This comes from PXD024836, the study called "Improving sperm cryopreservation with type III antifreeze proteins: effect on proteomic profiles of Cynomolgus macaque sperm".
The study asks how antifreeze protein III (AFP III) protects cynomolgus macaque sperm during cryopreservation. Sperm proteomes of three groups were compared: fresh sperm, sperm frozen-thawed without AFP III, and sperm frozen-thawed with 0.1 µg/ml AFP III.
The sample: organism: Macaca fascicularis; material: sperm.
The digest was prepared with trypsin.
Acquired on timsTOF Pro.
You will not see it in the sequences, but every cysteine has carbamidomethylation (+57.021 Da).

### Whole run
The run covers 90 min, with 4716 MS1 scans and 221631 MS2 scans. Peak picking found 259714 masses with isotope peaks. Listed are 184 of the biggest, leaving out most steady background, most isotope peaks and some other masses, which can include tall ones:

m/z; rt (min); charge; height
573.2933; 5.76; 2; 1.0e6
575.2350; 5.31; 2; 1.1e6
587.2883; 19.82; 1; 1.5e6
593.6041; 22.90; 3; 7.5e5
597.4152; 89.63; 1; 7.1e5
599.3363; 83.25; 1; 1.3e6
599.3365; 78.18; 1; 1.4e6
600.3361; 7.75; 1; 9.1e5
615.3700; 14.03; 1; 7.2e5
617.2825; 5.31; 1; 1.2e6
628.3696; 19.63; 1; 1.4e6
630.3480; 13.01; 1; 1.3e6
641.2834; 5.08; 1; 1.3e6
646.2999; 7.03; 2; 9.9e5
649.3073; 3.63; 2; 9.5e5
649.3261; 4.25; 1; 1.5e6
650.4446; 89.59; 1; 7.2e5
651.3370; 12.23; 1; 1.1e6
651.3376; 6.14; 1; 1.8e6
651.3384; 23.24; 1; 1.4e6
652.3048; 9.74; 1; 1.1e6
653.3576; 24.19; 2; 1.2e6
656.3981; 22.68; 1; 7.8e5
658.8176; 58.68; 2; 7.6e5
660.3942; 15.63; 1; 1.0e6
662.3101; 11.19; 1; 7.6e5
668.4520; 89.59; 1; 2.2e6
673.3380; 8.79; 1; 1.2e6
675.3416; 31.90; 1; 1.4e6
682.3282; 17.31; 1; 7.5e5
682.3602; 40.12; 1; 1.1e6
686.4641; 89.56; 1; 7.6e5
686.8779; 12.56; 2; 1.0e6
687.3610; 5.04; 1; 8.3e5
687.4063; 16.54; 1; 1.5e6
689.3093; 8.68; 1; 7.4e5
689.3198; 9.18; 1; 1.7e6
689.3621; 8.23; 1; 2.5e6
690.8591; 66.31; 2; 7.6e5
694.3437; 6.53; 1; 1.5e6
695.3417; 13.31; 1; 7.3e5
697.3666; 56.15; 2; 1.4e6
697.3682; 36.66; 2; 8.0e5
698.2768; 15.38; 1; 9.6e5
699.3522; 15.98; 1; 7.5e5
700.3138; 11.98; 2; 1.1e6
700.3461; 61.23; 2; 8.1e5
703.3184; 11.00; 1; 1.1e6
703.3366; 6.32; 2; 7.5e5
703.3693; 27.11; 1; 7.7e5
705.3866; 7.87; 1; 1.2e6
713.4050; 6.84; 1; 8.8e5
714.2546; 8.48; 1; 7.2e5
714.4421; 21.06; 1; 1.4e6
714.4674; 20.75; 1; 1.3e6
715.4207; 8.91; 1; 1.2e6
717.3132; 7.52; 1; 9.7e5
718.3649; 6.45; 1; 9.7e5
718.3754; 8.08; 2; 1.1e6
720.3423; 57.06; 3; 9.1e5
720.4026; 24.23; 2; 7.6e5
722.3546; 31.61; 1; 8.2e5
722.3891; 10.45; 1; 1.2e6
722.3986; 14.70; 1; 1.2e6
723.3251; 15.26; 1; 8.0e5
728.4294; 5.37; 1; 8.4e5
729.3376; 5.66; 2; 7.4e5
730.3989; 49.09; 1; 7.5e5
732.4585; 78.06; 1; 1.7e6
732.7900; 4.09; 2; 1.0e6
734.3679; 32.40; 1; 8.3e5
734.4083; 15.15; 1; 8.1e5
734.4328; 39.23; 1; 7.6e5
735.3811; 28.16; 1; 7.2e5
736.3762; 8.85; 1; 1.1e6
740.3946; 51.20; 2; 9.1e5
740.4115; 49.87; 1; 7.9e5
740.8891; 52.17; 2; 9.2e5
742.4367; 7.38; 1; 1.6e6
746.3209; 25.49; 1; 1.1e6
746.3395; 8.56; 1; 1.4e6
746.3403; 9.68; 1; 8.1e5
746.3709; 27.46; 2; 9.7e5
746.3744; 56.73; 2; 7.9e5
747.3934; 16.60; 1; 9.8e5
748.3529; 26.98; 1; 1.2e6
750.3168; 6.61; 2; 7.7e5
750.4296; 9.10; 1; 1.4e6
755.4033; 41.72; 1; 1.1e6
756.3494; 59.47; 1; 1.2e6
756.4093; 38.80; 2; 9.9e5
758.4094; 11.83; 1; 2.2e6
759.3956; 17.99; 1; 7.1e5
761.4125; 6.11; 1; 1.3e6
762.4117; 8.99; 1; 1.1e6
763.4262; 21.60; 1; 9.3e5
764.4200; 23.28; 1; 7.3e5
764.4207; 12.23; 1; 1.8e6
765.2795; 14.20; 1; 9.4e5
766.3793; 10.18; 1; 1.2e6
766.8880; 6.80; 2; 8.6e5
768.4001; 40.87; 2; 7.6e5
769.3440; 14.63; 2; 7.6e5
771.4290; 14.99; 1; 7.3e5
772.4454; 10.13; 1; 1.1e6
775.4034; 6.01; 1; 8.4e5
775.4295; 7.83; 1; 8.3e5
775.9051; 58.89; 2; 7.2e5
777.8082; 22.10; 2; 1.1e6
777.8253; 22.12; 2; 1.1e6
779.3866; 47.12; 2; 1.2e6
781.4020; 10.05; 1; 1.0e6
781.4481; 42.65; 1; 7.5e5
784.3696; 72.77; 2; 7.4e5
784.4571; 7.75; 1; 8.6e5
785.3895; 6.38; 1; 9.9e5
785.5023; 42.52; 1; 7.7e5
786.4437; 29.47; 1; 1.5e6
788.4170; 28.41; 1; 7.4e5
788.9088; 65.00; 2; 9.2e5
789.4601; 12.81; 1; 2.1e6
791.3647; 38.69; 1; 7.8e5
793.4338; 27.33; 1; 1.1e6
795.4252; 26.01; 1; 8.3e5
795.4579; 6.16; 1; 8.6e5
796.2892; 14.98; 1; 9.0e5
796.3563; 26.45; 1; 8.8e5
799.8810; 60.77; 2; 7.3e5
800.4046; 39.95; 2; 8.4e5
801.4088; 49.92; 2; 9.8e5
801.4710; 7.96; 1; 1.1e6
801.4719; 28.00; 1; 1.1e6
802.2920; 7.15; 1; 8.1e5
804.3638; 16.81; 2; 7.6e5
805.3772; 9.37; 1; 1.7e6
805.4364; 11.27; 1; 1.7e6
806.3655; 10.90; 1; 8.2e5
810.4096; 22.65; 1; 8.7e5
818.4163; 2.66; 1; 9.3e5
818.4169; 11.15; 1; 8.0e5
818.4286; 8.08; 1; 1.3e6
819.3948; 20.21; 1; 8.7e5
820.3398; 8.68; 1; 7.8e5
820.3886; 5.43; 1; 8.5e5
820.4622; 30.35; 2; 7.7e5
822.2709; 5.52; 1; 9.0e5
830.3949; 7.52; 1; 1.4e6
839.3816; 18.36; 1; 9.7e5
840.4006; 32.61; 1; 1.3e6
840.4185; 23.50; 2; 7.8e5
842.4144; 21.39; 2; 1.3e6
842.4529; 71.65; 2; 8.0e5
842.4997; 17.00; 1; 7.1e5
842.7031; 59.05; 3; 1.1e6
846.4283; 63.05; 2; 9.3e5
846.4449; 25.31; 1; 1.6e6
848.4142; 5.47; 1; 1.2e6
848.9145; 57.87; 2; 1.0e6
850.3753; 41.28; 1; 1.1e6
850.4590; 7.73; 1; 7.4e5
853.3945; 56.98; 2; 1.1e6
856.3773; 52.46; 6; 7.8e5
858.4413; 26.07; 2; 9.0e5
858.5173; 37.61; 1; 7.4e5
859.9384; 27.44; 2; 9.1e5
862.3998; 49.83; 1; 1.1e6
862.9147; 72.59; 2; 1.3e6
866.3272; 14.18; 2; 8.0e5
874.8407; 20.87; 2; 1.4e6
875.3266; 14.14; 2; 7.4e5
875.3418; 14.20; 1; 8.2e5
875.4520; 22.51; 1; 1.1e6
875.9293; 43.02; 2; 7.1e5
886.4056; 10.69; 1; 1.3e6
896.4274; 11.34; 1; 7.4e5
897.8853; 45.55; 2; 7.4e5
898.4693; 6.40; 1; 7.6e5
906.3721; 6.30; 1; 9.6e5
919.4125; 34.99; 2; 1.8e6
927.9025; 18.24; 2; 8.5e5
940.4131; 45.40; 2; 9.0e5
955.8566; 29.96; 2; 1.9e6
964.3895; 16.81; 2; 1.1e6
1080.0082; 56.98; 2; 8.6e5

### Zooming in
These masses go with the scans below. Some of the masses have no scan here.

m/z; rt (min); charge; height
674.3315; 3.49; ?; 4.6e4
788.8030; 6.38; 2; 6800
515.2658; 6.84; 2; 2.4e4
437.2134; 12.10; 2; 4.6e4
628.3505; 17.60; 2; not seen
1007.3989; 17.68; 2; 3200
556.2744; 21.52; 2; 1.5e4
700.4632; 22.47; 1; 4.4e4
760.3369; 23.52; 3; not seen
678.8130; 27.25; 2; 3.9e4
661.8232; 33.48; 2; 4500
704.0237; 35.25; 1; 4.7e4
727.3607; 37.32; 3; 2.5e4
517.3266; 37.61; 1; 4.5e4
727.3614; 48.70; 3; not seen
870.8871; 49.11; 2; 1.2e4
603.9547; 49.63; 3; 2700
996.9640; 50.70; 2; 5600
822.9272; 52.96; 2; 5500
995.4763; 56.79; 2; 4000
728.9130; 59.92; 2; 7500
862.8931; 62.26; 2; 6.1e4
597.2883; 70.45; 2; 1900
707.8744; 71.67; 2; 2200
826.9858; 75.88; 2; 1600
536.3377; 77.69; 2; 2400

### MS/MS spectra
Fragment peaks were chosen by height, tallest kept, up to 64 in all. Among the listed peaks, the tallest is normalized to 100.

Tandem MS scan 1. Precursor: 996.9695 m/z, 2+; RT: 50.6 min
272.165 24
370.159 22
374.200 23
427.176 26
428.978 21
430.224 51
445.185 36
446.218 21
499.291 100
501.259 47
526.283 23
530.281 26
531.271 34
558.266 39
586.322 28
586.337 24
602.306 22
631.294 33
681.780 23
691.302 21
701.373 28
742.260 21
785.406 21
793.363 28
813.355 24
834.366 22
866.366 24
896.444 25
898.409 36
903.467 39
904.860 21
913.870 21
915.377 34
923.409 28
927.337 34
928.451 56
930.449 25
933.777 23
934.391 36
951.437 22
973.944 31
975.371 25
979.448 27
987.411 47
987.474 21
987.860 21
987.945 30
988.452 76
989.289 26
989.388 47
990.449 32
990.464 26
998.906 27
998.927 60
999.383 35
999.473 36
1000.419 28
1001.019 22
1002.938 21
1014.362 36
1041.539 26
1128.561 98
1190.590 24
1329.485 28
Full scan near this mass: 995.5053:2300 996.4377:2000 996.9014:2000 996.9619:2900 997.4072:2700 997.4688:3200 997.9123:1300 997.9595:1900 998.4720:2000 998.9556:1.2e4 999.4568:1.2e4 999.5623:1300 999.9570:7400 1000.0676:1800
Sequence: TIDDICFSLNNNSPNIR
Chance of being right: 0.90
Assignments: 427.176 -> b4-H2O | 445.185 -> b4 | 499.291 -> y4 | 558.266 -> b5 | 586.337 -> y5 | 928.451 -> y8 | 934.391 -> b8-H2O | 987.945 -> precursor-H2O++ | 988.452 -> precursor-NH3++ | 1041.539 -> y9 | 1128.561 -> y10

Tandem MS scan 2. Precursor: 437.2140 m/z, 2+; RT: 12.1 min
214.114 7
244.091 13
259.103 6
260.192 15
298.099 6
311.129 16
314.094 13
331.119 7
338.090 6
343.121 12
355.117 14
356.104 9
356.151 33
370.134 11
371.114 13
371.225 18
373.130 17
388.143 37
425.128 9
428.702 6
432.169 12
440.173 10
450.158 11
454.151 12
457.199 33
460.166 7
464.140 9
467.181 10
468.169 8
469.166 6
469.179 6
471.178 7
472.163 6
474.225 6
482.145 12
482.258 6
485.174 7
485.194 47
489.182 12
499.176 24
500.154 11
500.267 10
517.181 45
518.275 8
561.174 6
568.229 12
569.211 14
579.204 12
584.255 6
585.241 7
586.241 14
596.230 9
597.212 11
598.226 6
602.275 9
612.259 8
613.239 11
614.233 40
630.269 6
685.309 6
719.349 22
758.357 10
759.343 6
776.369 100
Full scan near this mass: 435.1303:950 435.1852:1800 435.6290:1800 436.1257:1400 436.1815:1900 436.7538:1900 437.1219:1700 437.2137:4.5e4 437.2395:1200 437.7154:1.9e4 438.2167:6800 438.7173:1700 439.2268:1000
Sequence: PGSNEEIK
Chance of being right: 0.98
Assignments: 214.114 -> a3 | 260.192 -> y2 | 331.119 -> internal SNE | 355.117 -> internal NEE-H2O | 356.151 -> b4 | 371.225 -> y3-H2O | 373.130 -> internal NEE | 388.143 -> internal GSNE | 428.702 -> precursor-NH3++ | 457.199 -> a5 | 467.181 -> b5-H2O | 468.169 -> b5-NH3 | 485.194 -> b5 | 500.267 -> y4-H2O | 518.275 -> y4 | 586.241 -> a6 | 596.230 -> b6-H2O | 597.212 -> b6-NH3 | 614.233 -> b6 | 719.349 -> y6 | 758.357 -> y7-H2O | 759.343 -> y7-NH3 | 776.369 -> y7

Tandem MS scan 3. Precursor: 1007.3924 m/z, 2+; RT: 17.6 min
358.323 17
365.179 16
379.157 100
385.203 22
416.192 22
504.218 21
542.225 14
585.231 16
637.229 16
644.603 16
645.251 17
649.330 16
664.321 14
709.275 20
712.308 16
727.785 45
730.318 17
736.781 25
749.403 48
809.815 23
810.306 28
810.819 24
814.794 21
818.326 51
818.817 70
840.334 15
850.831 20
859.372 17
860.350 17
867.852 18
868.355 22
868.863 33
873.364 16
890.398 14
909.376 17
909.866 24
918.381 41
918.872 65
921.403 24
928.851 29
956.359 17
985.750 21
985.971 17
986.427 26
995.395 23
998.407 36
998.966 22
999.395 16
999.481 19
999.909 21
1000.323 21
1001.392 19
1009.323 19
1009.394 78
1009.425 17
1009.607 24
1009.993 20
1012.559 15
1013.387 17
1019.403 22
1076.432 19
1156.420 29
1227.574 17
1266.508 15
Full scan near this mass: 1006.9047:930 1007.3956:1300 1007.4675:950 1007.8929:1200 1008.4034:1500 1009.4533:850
Sequence: no reliable match

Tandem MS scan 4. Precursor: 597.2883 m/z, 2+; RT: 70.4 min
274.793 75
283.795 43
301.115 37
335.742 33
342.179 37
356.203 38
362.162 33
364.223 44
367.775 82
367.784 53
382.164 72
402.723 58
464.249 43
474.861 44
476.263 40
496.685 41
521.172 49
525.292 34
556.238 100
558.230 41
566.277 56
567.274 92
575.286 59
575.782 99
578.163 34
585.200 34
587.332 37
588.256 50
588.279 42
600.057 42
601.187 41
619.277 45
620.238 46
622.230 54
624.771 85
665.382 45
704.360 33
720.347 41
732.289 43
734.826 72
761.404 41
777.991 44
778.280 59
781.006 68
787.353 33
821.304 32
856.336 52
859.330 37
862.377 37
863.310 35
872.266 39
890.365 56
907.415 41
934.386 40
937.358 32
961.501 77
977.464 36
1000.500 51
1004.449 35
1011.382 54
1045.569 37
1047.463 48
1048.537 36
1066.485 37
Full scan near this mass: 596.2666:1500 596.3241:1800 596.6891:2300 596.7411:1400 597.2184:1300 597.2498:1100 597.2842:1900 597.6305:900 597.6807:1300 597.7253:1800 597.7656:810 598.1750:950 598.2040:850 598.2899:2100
Sequence: none found

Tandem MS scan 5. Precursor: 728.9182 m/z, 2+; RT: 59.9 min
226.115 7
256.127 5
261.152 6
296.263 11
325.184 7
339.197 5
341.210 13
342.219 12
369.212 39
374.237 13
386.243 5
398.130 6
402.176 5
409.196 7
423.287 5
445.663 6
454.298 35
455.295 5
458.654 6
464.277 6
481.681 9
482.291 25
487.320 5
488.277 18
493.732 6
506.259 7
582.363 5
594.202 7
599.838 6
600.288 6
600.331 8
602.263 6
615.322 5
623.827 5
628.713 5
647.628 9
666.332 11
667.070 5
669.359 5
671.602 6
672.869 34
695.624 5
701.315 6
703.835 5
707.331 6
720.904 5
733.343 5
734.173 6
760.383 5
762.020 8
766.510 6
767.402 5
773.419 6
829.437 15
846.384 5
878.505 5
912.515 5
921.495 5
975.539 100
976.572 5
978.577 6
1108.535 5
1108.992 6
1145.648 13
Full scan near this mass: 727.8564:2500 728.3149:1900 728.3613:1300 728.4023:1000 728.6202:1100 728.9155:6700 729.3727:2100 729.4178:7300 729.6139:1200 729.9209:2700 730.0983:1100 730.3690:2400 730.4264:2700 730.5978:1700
Sequence: LPTGIPIVYELNK
Chance of being right: 0.99
Assignments: 256.127 -> internal PTG | 261.152 -> y2 | 369.212 -> b4 | 374.237 -> y3 | 454.298 -> a5 | 464.277 -> b5-H2O | 482.291 -> b5 | 488.277 -> y8++ | 666.332 -> y5 | 878.505 -> y7 | 975.539 -> y8 | 1145.648 -> y10

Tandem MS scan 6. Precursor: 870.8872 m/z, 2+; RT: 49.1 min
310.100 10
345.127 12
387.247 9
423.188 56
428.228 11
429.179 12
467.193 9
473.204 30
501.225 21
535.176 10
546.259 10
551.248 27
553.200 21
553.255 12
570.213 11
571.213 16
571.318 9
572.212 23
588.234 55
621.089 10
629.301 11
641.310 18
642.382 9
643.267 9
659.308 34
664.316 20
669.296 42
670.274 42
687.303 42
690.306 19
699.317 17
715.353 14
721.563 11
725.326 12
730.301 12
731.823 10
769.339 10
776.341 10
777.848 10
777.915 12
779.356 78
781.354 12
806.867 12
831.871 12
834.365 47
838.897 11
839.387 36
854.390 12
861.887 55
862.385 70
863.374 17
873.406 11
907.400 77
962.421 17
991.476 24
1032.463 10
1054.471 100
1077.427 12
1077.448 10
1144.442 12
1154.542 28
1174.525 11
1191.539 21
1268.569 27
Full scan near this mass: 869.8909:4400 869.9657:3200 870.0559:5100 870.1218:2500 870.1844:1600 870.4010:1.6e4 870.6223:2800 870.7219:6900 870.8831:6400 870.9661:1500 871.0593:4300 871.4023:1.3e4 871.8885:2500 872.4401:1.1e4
Sequence: WGTQDVFQDIQEM[Oxidation]K
Chance of being right: 0.99
Assignments: 423.188 -> y3 | 473.204 -> b4 | 551.248 -> y4 | 570.213 -> b5-H2O | 571.213 -> b5-NH3 | 588.234 -> b5 | 659.308 -> a6 | 664.316 -> y5 | 669.296 -> b6-H2O | 670.274 -> b6-NH3 | 687.303 -> b6 | 690.306 -> y11-NH3++ | 715.353 -> y6-CH4SO | 769.339 -> y13-NH3++ | 777.848 -> y13++ | 779.356 -> y6 | 834.365 -> b7 | 861.887 -> precursor-H2O++ | 862.385 -> precursor-NH3++ | 907.400 -> y7 | 962.421 -> b8 | 1054.471 -> y8 | 1077.448 -> b9 | 1268.569 -> y10

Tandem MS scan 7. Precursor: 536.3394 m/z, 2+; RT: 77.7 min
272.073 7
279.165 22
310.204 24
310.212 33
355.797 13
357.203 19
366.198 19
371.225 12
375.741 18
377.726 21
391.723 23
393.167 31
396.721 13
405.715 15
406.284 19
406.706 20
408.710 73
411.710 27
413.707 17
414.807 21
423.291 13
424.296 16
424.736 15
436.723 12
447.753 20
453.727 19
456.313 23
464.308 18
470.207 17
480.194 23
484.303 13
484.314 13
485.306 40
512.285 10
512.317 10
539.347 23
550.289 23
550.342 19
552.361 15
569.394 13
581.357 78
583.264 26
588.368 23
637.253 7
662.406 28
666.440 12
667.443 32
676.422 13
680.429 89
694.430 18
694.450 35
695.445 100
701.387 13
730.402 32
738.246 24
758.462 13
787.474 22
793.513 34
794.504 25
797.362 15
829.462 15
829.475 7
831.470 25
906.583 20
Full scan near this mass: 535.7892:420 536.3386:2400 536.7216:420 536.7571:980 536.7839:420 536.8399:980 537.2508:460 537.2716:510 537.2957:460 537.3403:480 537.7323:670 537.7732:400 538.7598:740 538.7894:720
Sequence: KELIPLVLF
Chance of being right: 0.50
Assignments: 279.165 -> y2 | 371.225 -> b3 | 456.313 -> a4 | 484.314 -> b4 | 581.357 -> b5 | 588.368 -> y5 | 676.422 -> b6-H2O | 694.450 -> b6 | 793.513 -> b7 | 906.583 -> b8

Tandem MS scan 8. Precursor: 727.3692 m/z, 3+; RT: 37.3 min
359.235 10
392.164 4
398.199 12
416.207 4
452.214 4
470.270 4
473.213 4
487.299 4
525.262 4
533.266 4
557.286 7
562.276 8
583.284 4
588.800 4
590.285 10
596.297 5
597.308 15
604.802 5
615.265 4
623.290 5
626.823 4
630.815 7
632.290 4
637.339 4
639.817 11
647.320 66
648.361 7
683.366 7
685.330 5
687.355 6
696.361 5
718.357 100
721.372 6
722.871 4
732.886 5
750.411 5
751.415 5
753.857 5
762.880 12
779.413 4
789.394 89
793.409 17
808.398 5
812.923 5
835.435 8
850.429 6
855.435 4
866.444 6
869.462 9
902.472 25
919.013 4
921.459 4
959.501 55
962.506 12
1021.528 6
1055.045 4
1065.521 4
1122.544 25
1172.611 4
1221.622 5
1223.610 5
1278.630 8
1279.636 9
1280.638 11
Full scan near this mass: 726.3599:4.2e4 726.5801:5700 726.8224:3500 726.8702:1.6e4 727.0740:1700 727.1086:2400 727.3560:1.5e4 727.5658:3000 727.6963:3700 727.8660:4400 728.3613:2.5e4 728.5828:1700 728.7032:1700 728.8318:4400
Sequence: AGESVLVHGASGGVGLAACQIAR
Chance of being right: 0.99
Assignments: 359.235 -> y3 | 470.270 -> y4-NH3 | 473.213 -> internal ACQI | 487.299 -> y4 | 533.266 -> b12++ | 557.286 -> b6 | 630.815 -> b15-H2O++ | 639.817 -> b15++ | 647.320 -> y5 | 687.355 -> b16-H2O++ | 696.361 -> b16++ | 718.357 -> y6 | 721.372 -> precursor-H2O+++ | 722.871 -> b17-H2O++ | 762.880 -> y16++ | 789.394 -> y7 | 793.409 -> b8 | 850.429 -> b9 | 902.472 -> y8 | 921.459 -> b10 | 959.501 -> y9 | 1055.045 -> y22++ | 1065.521 -> b12 | 1122.544 -> b13 | 1172.611 -> y12 | 1221.622 -> b14 | 1278.630 -> b15 | 1279.636 -> b15 isotope | 1280.638 -> b15 2nd isotope

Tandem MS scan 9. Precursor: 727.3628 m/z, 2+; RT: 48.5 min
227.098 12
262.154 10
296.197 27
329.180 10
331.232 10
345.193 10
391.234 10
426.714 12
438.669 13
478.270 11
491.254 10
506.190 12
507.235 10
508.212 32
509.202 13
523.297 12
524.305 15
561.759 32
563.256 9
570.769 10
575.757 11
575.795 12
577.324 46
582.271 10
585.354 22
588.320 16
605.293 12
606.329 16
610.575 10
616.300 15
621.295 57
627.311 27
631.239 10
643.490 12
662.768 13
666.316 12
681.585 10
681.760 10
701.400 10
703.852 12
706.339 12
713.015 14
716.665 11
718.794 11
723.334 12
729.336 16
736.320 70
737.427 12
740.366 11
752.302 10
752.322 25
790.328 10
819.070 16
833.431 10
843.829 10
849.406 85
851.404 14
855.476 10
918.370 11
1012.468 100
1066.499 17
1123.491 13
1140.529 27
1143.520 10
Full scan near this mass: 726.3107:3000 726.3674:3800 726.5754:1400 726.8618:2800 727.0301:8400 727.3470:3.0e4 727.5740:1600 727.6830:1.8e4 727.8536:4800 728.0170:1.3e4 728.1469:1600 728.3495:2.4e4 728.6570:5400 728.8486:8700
Sequence: LSLQYLDLSCNK
Chance of being right: 0.99
Assignments: 296.197 -> b3-H2O | 329.180 -> internal SLQ | 508.212 -> y4 | 561.759 -> y9-H2O++ | 570.769 -> y9++ | 621.295 -> y5 | 627.311 -> y10++ | 736.320 -> y6 | 833.431 -> b7 | 849.406 -> y7 | 1012.468 -> y8 | 1123.491 -> y9-NH3 | 1140.529 -> y9

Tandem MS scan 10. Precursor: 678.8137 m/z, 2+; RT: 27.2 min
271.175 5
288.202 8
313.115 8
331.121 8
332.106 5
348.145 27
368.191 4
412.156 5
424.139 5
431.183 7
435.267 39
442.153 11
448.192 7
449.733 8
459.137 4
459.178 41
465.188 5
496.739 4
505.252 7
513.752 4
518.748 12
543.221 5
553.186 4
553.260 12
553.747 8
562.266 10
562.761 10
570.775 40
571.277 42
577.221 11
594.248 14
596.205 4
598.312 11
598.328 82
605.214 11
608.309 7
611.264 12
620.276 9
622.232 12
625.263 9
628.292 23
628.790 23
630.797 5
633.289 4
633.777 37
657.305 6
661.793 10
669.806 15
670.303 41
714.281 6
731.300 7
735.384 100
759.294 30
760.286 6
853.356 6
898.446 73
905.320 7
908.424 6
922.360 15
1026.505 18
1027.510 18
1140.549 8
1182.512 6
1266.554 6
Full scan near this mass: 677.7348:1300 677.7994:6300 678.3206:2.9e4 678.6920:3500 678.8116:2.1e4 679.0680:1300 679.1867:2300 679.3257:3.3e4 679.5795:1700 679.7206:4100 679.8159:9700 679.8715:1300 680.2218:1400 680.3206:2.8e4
Sequence: TDNQYHYFLR
Chance of being right: 0.99
Assignments: 271.175 -> y2-NH3 | 288.202 -> y2 | 313.115 -> b3-H2O | 331.121 -> b3 | 368.191 -> y5++ | 431.183 -> a4 | 435.267 -> y3 | 442.153 -> b4-NH3 | 448.192 -> internal HYF | 449.733 -> y6++ | 459.178 -> b4 | 513.752 -> y7++ | 543.221 -> internal NQYH | 562.266 -> y8-NH3++ | 570.775 -> y8++ | 571.277 -> y8++ isotope | 594.248 -> a5 | 598.328 -> y4 | 605.214 -> b5-NH3 | 622.232 -> b5 | 628.292 -> y9++ | 628.790 -> y9++ isotope | 669.806 -> precursor-H2O++ | 670.303 -> precursor-NH3++ | 731.300 -> a6 | 735.384 -> y5 | 759.294 -> b6 | 898.446 -> y6 | 905.320 -> b7-NH3 | 922.360 -> b7 | 1026.505 -> y7 | 1027.510 -> y7 isotope | 1140.549 -> y8 | 1182.512 -> b9

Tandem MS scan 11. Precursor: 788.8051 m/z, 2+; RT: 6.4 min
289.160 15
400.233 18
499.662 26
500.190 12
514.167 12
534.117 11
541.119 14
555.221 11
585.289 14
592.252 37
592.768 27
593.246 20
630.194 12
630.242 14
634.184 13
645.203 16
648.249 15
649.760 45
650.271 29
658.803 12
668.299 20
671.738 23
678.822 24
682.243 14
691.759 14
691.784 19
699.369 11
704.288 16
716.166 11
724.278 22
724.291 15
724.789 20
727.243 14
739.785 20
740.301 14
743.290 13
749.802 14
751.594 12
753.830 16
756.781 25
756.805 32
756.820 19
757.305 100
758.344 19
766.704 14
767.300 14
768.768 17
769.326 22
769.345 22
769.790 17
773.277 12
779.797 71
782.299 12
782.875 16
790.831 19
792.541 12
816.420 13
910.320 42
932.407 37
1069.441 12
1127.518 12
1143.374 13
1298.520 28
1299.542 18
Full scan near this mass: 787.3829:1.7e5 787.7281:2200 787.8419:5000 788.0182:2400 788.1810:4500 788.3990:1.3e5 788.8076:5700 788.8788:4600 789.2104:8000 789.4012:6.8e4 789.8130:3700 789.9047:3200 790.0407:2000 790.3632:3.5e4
Sequence: M[Oxidation]MN[Deamidated]GGHYTYSENR
Chance of being right: 0.60
Close rivals: MM[Oxidation]N[Deamidated]GGHYTYSENR (prob. 0.35)
Localization is not certain.
Assignments (top candidate): 289.160 -> y2 | 555.221 -> y9-NH3++ | 592.252 -> y10++ | 645.203 -> b6 | 649.760 -> y11++ | 668.299 -> y5 | 756.805 -> precursor-CH4SO++ | 769.345 -> y6 | 779.797 -> precursor-H2O++ | 932.407 -> y7 | 1069.441 -> y8 | 1298.520 -> y11

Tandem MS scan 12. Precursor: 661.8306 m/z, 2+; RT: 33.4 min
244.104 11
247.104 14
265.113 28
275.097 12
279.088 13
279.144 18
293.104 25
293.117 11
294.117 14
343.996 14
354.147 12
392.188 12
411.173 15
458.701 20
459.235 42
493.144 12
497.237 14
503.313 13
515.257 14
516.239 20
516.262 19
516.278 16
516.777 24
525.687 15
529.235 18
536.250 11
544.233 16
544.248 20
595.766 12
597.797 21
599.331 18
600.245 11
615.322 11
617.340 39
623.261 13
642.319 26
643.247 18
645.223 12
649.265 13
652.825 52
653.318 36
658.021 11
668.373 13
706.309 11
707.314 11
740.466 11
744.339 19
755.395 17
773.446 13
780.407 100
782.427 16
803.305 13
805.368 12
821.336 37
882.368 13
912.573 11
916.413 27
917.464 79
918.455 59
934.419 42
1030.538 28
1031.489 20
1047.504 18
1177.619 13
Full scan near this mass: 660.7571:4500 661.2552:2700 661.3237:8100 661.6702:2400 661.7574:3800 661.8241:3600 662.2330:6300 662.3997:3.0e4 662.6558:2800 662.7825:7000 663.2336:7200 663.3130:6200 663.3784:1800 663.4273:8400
Sequence: EYIHYDLLEK
Chance of being right: 0.99
Assignments: 265.113 -> a2 | 275.097 -> b2-H2O | 411.173 -> b6++ | 459.235 -> y7++ | 515.257 -> b8-H2O++ | 529.235 -> internal IHYD | 599.331 -> y5-H2O | 617.340 -> y5 | 652.825 -> precursor-H2O++ | 653.318 -> precursor-NH3++ | 706.309 -> b5 | 780.407 -> y6 | 821.336 -> b6 | 916.413 -> b7-H2O | 917.464 -> y7 | 934.419 -> b7 | 1030.538 -> y8 | 1047.504 -> b8

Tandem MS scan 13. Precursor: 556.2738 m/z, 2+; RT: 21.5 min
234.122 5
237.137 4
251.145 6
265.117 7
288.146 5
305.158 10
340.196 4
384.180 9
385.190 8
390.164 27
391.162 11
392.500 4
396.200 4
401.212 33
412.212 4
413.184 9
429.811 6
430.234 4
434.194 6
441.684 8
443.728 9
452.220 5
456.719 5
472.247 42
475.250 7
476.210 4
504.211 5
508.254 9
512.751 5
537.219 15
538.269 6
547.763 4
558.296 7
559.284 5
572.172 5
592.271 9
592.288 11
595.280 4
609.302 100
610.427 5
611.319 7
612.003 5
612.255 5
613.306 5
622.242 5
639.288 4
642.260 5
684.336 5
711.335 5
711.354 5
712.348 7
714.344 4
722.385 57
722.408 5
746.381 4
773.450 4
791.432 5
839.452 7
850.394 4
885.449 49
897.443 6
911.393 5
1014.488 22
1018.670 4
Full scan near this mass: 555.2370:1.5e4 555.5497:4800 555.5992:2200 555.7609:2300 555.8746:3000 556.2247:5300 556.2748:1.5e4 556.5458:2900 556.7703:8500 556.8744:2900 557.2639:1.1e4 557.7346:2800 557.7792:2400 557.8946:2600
Sequence: PEYIHAPER
Chance of being right: 0.99
Assignments: 305.158 -> y5++ | 384.180 -> y3-NH3 | 390.164 -> b3 | 401.212 -> y3 | 472.247 -> y4 | 547.763 -> precursor-NH3++ | 592.288 -> y5-NH3 | 609.302 -> y5 | 711.354 -> b6 | 722.385 -> y6 | 885.449 -> y7 | 1014.488 -> y8

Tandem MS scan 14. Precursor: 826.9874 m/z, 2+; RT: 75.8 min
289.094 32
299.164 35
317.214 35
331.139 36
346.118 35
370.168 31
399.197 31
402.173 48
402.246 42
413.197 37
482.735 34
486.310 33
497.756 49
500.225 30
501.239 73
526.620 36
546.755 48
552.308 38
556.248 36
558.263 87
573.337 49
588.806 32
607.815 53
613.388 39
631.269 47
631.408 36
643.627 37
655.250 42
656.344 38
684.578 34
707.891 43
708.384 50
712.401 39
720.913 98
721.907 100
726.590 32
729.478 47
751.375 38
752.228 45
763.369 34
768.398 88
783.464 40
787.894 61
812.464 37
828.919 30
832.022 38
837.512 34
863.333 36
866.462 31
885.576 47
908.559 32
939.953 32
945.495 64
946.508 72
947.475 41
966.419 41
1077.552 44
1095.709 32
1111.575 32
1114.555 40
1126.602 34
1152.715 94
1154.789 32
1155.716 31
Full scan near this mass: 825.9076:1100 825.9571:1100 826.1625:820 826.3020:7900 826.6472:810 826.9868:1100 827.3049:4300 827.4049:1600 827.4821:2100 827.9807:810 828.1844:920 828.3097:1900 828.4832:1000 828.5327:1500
Sequence: LVCGAGPIGVVSLLVAK
Chance of being right: 0.65
Assignments: 289.094 -> internal CGA | 317.214 -> y3 | 501.239 -> b5 | 558.263 -> b6 | 613.388 -> y6-NH3 | 712.401 -> y15-NH3++ | 720.913 -> y15++ | 729.478 -> y7 | 768.398 -> b8 | 885.576 -> y9 | 1095.709 -> y11 | 1152.715 -> y12

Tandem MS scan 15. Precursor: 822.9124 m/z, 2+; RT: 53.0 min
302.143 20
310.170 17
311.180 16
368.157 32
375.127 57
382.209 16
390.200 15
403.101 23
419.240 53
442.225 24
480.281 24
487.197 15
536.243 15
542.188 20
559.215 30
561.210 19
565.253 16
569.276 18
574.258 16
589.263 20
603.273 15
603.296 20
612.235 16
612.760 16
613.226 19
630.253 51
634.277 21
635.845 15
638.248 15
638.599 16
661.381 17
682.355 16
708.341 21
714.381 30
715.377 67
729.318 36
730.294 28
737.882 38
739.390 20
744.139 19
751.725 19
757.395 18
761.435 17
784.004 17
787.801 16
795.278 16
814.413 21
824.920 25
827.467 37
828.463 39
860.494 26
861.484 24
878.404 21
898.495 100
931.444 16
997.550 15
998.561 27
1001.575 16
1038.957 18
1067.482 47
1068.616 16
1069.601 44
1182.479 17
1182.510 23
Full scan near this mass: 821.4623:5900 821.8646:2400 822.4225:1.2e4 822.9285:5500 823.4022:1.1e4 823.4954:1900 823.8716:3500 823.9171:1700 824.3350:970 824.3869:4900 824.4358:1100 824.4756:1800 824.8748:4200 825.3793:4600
Sequence: MNETTAVALAYGIYK
Chance of being right: 0.99
Assignments: 310.170 -> y2 | 375.127 -> b3 | 480.281 -> y4 | 559.215 -> b5-H2O | 630.253 -> b6-H2O | 635.845 -> y12++ | 714.381 -> y6 | 729.318 -> b7-H2O | 730.294 -> b7-NH3 | 757.395 -> y14++ | 814.413 -> precursor-NH3++ | 827.467 -> y7 | 898.495 -> y8 | 931.444 -> b9 | 997.550 -> y9 | 1068.616 -> y10

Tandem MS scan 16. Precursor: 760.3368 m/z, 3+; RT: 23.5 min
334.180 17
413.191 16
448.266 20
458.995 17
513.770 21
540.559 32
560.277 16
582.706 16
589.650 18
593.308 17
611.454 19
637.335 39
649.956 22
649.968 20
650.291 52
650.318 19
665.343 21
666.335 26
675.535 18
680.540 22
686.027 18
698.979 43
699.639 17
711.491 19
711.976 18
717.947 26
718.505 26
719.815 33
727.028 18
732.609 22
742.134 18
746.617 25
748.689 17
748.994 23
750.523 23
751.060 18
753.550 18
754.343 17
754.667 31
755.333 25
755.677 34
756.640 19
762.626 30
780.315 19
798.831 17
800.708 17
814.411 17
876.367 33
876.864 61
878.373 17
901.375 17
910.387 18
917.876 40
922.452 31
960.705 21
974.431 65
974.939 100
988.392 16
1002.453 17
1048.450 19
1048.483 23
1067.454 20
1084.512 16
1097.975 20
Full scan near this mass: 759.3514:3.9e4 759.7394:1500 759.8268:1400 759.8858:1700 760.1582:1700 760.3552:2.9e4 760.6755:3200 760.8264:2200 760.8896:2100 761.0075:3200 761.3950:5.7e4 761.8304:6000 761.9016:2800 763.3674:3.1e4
Sequence: SPFPVHPGTPECCTHEGLEK
Chance of being right: 0.40
Assignments: 665.343 -> b6 | 698.979 -> y18+++ | 754.343 -> precursor-H2O+++ | 754.667 -> precursor-NH3+++ | 798.831 -> y14-H2O++ | 876.367 -> y15++ | 876.864 -> y15++ isotope | 974.431 -> y17++ | 974.939 -> y17++ isotope | 1002.453 -> b18++

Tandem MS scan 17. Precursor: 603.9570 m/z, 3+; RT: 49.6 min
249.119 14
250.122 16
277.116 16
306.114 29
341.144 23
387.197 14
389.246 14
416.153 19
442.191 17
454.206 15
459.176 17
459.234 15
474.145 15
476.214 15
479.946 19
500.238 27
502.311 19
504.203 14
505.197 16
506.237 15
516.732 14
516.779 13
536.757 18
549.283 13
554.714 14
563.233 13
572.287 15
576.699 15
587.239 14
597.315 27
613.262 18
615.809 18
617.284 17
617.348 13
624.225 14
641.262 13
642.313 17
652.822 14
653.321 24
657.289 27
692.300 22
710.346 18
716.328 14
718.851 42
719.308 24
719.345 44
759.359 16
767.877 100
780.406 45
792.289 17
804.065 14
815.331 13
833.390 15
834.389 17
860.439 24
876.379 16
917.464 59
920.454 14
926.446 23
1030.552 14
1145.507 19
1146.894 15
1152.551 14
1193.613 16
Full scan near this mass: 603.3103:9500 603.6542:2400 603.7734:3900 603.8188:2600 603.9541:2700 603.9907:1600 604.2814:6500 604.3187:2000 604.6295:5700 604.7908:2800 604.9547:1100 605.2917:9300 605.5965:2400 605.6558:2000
Relative to scan 12, the neutral mass is about 487.20 Da heavier. Shared peaks include scan 12's y5, y6, y7, y7++ and y8.
Sequence: FEPNEYIHYDLLEK
Chance of being right: 0.99
Assignments: 249.119 -> a2 | 277.116 -> b2 | 341.144 -> internal EPN | 389.246 -> y3 | 416.153 -> internal HYD | 459.234 -> y7++ | 502.311 -> y4 | 504.203 -> internal PNEY | 597.315 -> y9++ | 617.348 -> y5 | 652.822 -> y10-H2O++ | 653.321 -> y10-NH3++ | 710.346 -> y11-NH3++ | 718.851 -> y11++ | 759.359 -> b12-NH3++ | 767.877 -> b12++ | 780.406 -> y6 | 876.379 -> b7-NH3 | 917.464 -> y7 | 1030.552 -> y8 | 1193.613 -> y9

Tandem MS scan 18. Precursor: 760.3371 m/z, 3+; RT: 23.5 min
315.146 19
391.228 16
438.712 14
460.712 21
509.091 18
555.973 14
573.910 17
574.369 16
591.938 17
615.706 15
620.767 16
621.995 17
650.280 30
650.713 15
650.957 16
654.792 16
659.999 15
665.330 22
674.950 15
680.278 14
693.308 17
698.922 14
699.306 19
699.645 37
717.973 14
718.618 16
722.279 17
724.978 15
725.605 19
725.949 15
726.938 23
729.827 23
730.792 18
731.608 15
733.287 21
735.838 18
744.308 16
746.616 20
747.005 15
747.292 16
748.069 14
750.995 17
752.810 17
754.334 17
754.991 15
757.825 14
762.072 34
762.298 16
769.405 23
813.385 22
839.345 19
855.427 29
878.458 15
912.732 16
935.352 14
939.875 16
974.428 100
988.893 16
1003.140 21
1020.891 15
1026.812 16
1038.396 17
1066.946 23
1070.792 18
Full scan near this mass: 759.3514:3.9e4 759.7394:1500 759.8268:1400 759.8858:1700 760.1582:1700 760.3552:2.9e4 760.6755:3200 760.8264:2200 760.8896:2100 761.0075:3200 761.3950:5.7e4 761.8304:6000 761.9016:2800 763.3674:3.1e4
Sequence: SPFPVHPGTPECCTHEGLEK
Chance of being right: 0.40
Assignments: 665.330 -> b6 | 680.278 -> y11++ | 754.334 -> precursor-H2O+++ | 974.428 -> y17++ | 1066.946 -> b19++

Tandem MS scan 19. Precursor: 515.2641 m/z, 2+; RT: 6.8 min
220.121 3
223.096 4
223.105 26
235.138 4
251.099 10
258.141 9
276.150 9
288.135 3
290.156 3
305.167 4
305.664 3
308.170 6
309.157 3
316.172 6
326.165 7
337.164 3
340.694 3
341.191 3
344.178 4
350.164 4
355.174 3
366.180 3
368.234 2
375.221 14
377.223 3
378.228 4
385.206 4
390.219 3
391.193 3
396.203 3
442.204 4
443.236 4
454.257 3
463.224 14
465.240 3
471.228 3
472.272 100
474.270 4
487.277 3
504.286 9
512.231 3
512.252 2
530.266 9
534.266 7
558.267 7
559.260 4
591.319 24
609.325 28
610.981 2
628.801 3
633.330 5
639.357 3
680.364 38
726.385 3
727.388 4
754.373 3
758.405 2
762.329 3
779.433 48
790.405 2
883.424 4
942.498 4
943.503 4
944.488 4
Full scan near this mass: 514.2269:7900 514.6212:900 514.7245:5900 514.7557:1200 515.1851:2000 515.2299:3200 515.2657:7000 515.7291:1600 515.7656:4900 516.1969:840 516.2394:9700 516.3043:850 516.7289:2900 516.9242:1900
Sequence: SYVAHPVEK
Chance of being right: 0.99
Assignments: 223.105 -> a2 | 251.099 -> b2 | 258.141 -> y2-H2O | 276.150 -> y2 | 305.167 -> y5++ | 308.170 -> internal VAH | 326.165 -> internal PVE | 340.694 -> y6++ | 350.164 -> b3 | 375.221 -> y3 | 390.219 -> y7++ | 454.257 -> y4-H2O | 463.224 -> internal HPVE | 471.228 -> internal YVAH | 472.272 -> y4 | 530.266 -> a5 | 558.267 -> b5 | 591.319 -> y5-H2O | 609.325 -> y5 | 680.364 -> y6 | 726.385 -> a7 | 754.373 -> b7 | 779.433 -> y7 | 883.424 -> b8 | 942.498 -> y8 | 943.503 -> y8 isotope

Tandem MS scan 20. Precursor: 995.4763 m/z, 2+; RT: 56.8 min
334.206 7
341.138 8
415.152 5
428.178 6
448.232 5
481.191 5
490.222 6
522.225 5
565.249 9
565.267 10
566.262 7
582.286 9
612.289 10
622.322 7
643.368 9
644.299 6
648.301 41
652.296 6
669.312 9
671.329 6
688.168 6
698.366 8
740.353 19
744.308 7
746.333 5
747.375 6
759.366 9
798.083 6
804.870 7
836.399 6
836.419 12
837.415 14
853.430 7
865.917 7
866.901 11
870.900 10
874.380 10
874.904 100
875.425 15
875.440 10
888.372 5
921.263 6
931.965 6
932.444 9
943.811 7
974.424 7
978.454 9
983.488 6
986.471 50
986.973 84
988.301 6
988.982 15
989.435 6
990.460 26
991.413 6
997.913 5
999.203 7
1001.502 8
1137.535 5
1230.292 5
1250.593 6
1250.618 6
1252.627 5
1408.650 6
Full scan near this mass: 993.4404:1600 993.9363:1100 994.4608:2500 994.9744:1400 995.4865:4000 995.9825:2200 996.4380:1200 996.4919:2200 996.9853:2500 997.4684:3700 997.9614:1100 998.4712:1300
Sequence: QLPNESALFDQVNSNWK
Chance of being right: 0.99
Assignments: 428.178 -> internal PNES | 565.267 -> b5-NH3 | 582.286 -> b5 | 648.301 -> y5 | 652.296 -> b6-NH3 | 669.312 -> b6 | 740.353 -> b7 | 747.375 -> y6 | 836.419 -> b8-NH3 | 853.430 -> b8 | 865.917 -> y15-H2O++ | 874.904 -> y15++ | 875.440 -> y7 | 983.488 -> b9-NH3 | 986.471 -> precursor-H2O++ | 986.973 -> precursor-NH3++ | 990.460 -> y8 | 1137.535 -> y9 | 1250.618 -> y10

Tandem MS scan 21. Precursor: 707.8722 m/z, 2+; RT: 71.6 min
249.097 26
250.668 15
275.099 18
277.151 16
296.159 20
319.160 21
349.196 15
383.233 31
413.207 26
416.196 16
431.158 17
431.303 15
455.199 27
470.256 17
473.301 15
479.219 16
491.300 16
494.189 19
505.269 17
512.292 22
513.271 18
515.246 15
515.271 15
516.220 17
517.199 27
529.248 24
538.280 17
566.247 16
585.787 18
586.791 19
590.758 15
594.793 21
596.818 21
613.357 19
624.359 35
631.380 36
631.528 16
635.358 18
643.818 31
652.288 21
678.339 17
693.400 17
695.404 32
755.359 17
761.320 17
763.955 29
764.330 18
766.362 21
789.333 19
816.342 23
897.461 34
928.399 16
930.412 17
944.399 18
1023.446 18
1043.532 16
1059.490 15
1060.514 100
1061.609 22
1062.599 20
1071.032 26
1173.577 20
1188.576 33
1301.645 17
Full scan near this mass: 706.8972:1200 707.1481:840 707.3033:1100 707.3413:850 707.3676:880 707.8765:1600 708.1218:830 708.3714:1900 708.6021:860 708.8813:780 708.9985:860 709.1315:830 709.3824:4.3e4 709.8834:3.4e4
Sequence: LLQYSDALEHLL
Chance of being right: 0.99
Assignments: 585.787 -> b10++ | 594.793 -> y10++ | 624.359 -> y5 | 695.404 -> y6 | 897.461 -> y8 | 1060.514 -> y9 | 1188.576 -> y10 | 1301.645 -> y11

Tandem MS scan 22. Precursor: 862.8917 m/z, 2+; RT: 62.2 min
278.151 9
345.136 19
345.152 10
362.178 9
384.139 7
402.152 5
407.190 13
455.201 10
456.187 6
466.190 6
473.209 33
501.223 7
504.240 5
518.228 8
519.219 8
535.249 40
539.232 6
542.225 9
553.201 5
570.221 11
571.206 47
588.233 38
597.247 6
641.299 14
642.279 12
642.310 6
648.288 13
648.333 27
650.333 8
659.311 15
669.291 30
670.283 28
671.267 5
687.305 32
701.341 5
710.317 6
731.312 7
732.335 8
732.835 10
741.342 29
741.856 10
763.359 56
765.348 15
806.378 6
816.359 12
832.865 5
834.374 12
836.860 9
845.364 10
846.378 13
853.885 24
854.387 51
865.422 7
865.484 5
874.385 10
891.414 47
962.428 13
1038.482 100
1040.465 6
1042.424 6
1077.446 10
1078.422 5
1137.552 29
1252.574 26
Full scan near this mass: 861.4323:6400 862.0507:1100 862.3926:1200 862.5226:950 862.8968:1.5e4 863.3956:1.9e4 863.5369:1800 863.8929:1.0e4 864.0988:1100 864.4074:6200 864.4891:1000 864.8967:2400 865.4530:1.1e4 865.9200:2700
Relative to scan 6, the neutral mass is about 15.99 Da lighter. The peaks in common include scan 6's b4, b5, b6, b7, b8 and b9. Shifted by that mass: that scan's y3 to 407.190, y4 to 535.249, y5 to 648.333, y6 to 763.359, y7 to 891.414.
Sequence: WGTQDVFQDIQEMK
Chance of being right: 0.98
Assignments: 278.151 -> y2 | 345.136 -> internal TQD | 345.152 -> b3 | 407.190 -> y3 | 455.201 -> b4-H2O | 456.187 -> b4-NH3 | 473.209 -> b4 | 504.240 -> internal FQDI | 518.228 -> y4-NH3 | 535.249 -> y4 | 570.221 -> b5-H2O | 571.206 -> b5-NH3 | 588.233 -> b5 | 648.333 -> y5 | 659.311 -> a6 | 669.291 -> b6-H2O | 670.283 -> b6-NH3 | 687.305 -> b6 | 732.335 -> y12-H2O++ | 732.835 -> y12-NH3++ | 741.342 -> y12++ | 763.359 -> y6 | 806.378 -> a7 | 816.359 -> b7-H2O | 834.374 -> b7 | 853.885 -> precursor-H2O++ | 854.387 -> precursor-NH3++ | 874.385 -> y7-NH3 | 891.414 -> y7 | 962.428 -> b8 | 1038.482 -> y8 | 1077.446 -> b9 | 1137.552 -> y9 | 1252.574 -> y10

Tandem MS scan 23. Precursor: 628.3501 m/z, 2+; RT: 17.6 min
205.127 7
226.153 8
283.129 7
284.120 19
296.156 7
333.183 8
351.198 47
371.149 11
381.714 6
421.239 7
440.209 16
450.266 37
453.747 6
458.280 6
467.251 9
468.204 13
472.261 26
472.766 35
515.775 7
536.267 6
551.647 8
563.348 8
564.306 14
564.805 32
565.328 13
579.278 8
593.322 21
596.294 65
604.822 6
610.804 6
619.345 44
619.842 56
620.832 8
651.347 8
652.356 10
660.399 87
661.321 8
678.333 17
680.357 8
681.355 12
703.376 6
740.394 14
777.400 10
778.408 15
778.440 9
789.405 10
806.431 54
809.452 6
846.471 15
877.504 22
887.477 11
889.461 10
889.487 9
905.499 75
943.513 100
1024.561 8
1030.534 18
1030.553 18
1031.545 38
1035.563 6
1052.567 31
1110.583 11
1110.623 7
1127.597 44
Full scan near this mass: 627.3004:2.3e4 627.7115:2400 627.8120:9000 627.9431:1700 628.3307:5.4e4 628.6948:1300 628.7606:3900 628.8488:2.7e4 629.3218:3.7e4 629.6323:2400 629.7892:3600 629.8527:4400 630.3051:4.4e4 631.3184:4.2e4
Sequence: KPSPGEPLVFGK
Chance of being right: 0.99
Assignments: 226.153 -> b2 | 284.120 -> internal PGE | 296.156 -> b3-NH3 | 351.198 -> y3 | 371.149 -> internal SPGE | 450.266 -> y4 | 467.251 -> b5 | 468.204 -> internal PSPGE | 472.261 -> y9++ | 515.775 -> y10++ | 563.348 -> y5 | 564.306 -> y11++ | 579.278 -> b6-NH3 | 593.322 -> internal PGEPLV | 596.294 -> b6 | 619.345 -> precursor-H2O++ | 619.842 -> precursor-NH3++ | 660.399 -> y6 | 778.440 -> a8 | 789.405 -> b8-NH3 | 806.431 -> b8 | 846.471 -> y8 | 877.504 -> a9 | 905.499 -> b9 | 943.513 -> y9 | 1030.553 -> y10 | 1052.567 -> b10 | 1127.597 -> y11

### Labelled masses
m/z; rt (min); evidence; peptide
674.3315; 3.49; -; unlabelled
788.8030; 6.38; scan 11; M[Oxidation]MN[Deamidated]GGHYTYSENR (site uncertain)
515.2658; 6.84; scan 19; SYVAHPVEK
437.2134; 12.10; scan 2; PGSNEEIK
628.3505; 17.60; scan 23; KPSPGEPLVFGK
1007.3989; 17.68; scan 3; unlabelled
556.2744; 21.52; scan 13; PEYIHAPER
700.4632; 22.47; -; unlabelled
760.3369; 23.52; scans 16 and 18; SPFPVHPGTPECCTHEGLEK (only a guess)
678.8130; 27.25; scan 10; TDNQYHYFLR
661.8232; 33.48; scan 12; EYIHYDLLEK
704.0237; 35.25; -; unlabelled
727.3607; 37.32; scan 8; AGESVLVHGASGGVGLAACQIAR
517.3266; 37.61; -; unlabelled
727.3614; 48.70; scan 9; LSLQYLDLSCNK
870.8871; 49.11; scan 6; WGTQDVFQDIQEM[Oxidation]K
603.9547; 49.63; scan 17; FEPNEYIHYDLLEK
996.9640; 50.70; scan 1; TIDDICFSLNNNSPNIR
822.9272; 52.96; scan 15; MNETTAVALAYGIYK
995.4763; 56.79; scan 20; QLPNESALFDQVNSNWK
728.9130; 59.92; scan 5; LPTGIPIVYELNK
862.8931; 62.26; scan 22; WGTQDVFQDIQEMK
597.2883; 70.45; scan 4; unlabelled
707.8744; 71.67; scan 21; LLQYSDALEHLL
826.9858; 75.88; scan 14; LVCGAGPIGVVSLLVAK (uncertain)
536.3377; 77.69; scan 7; KELIPLVLF (uncertain)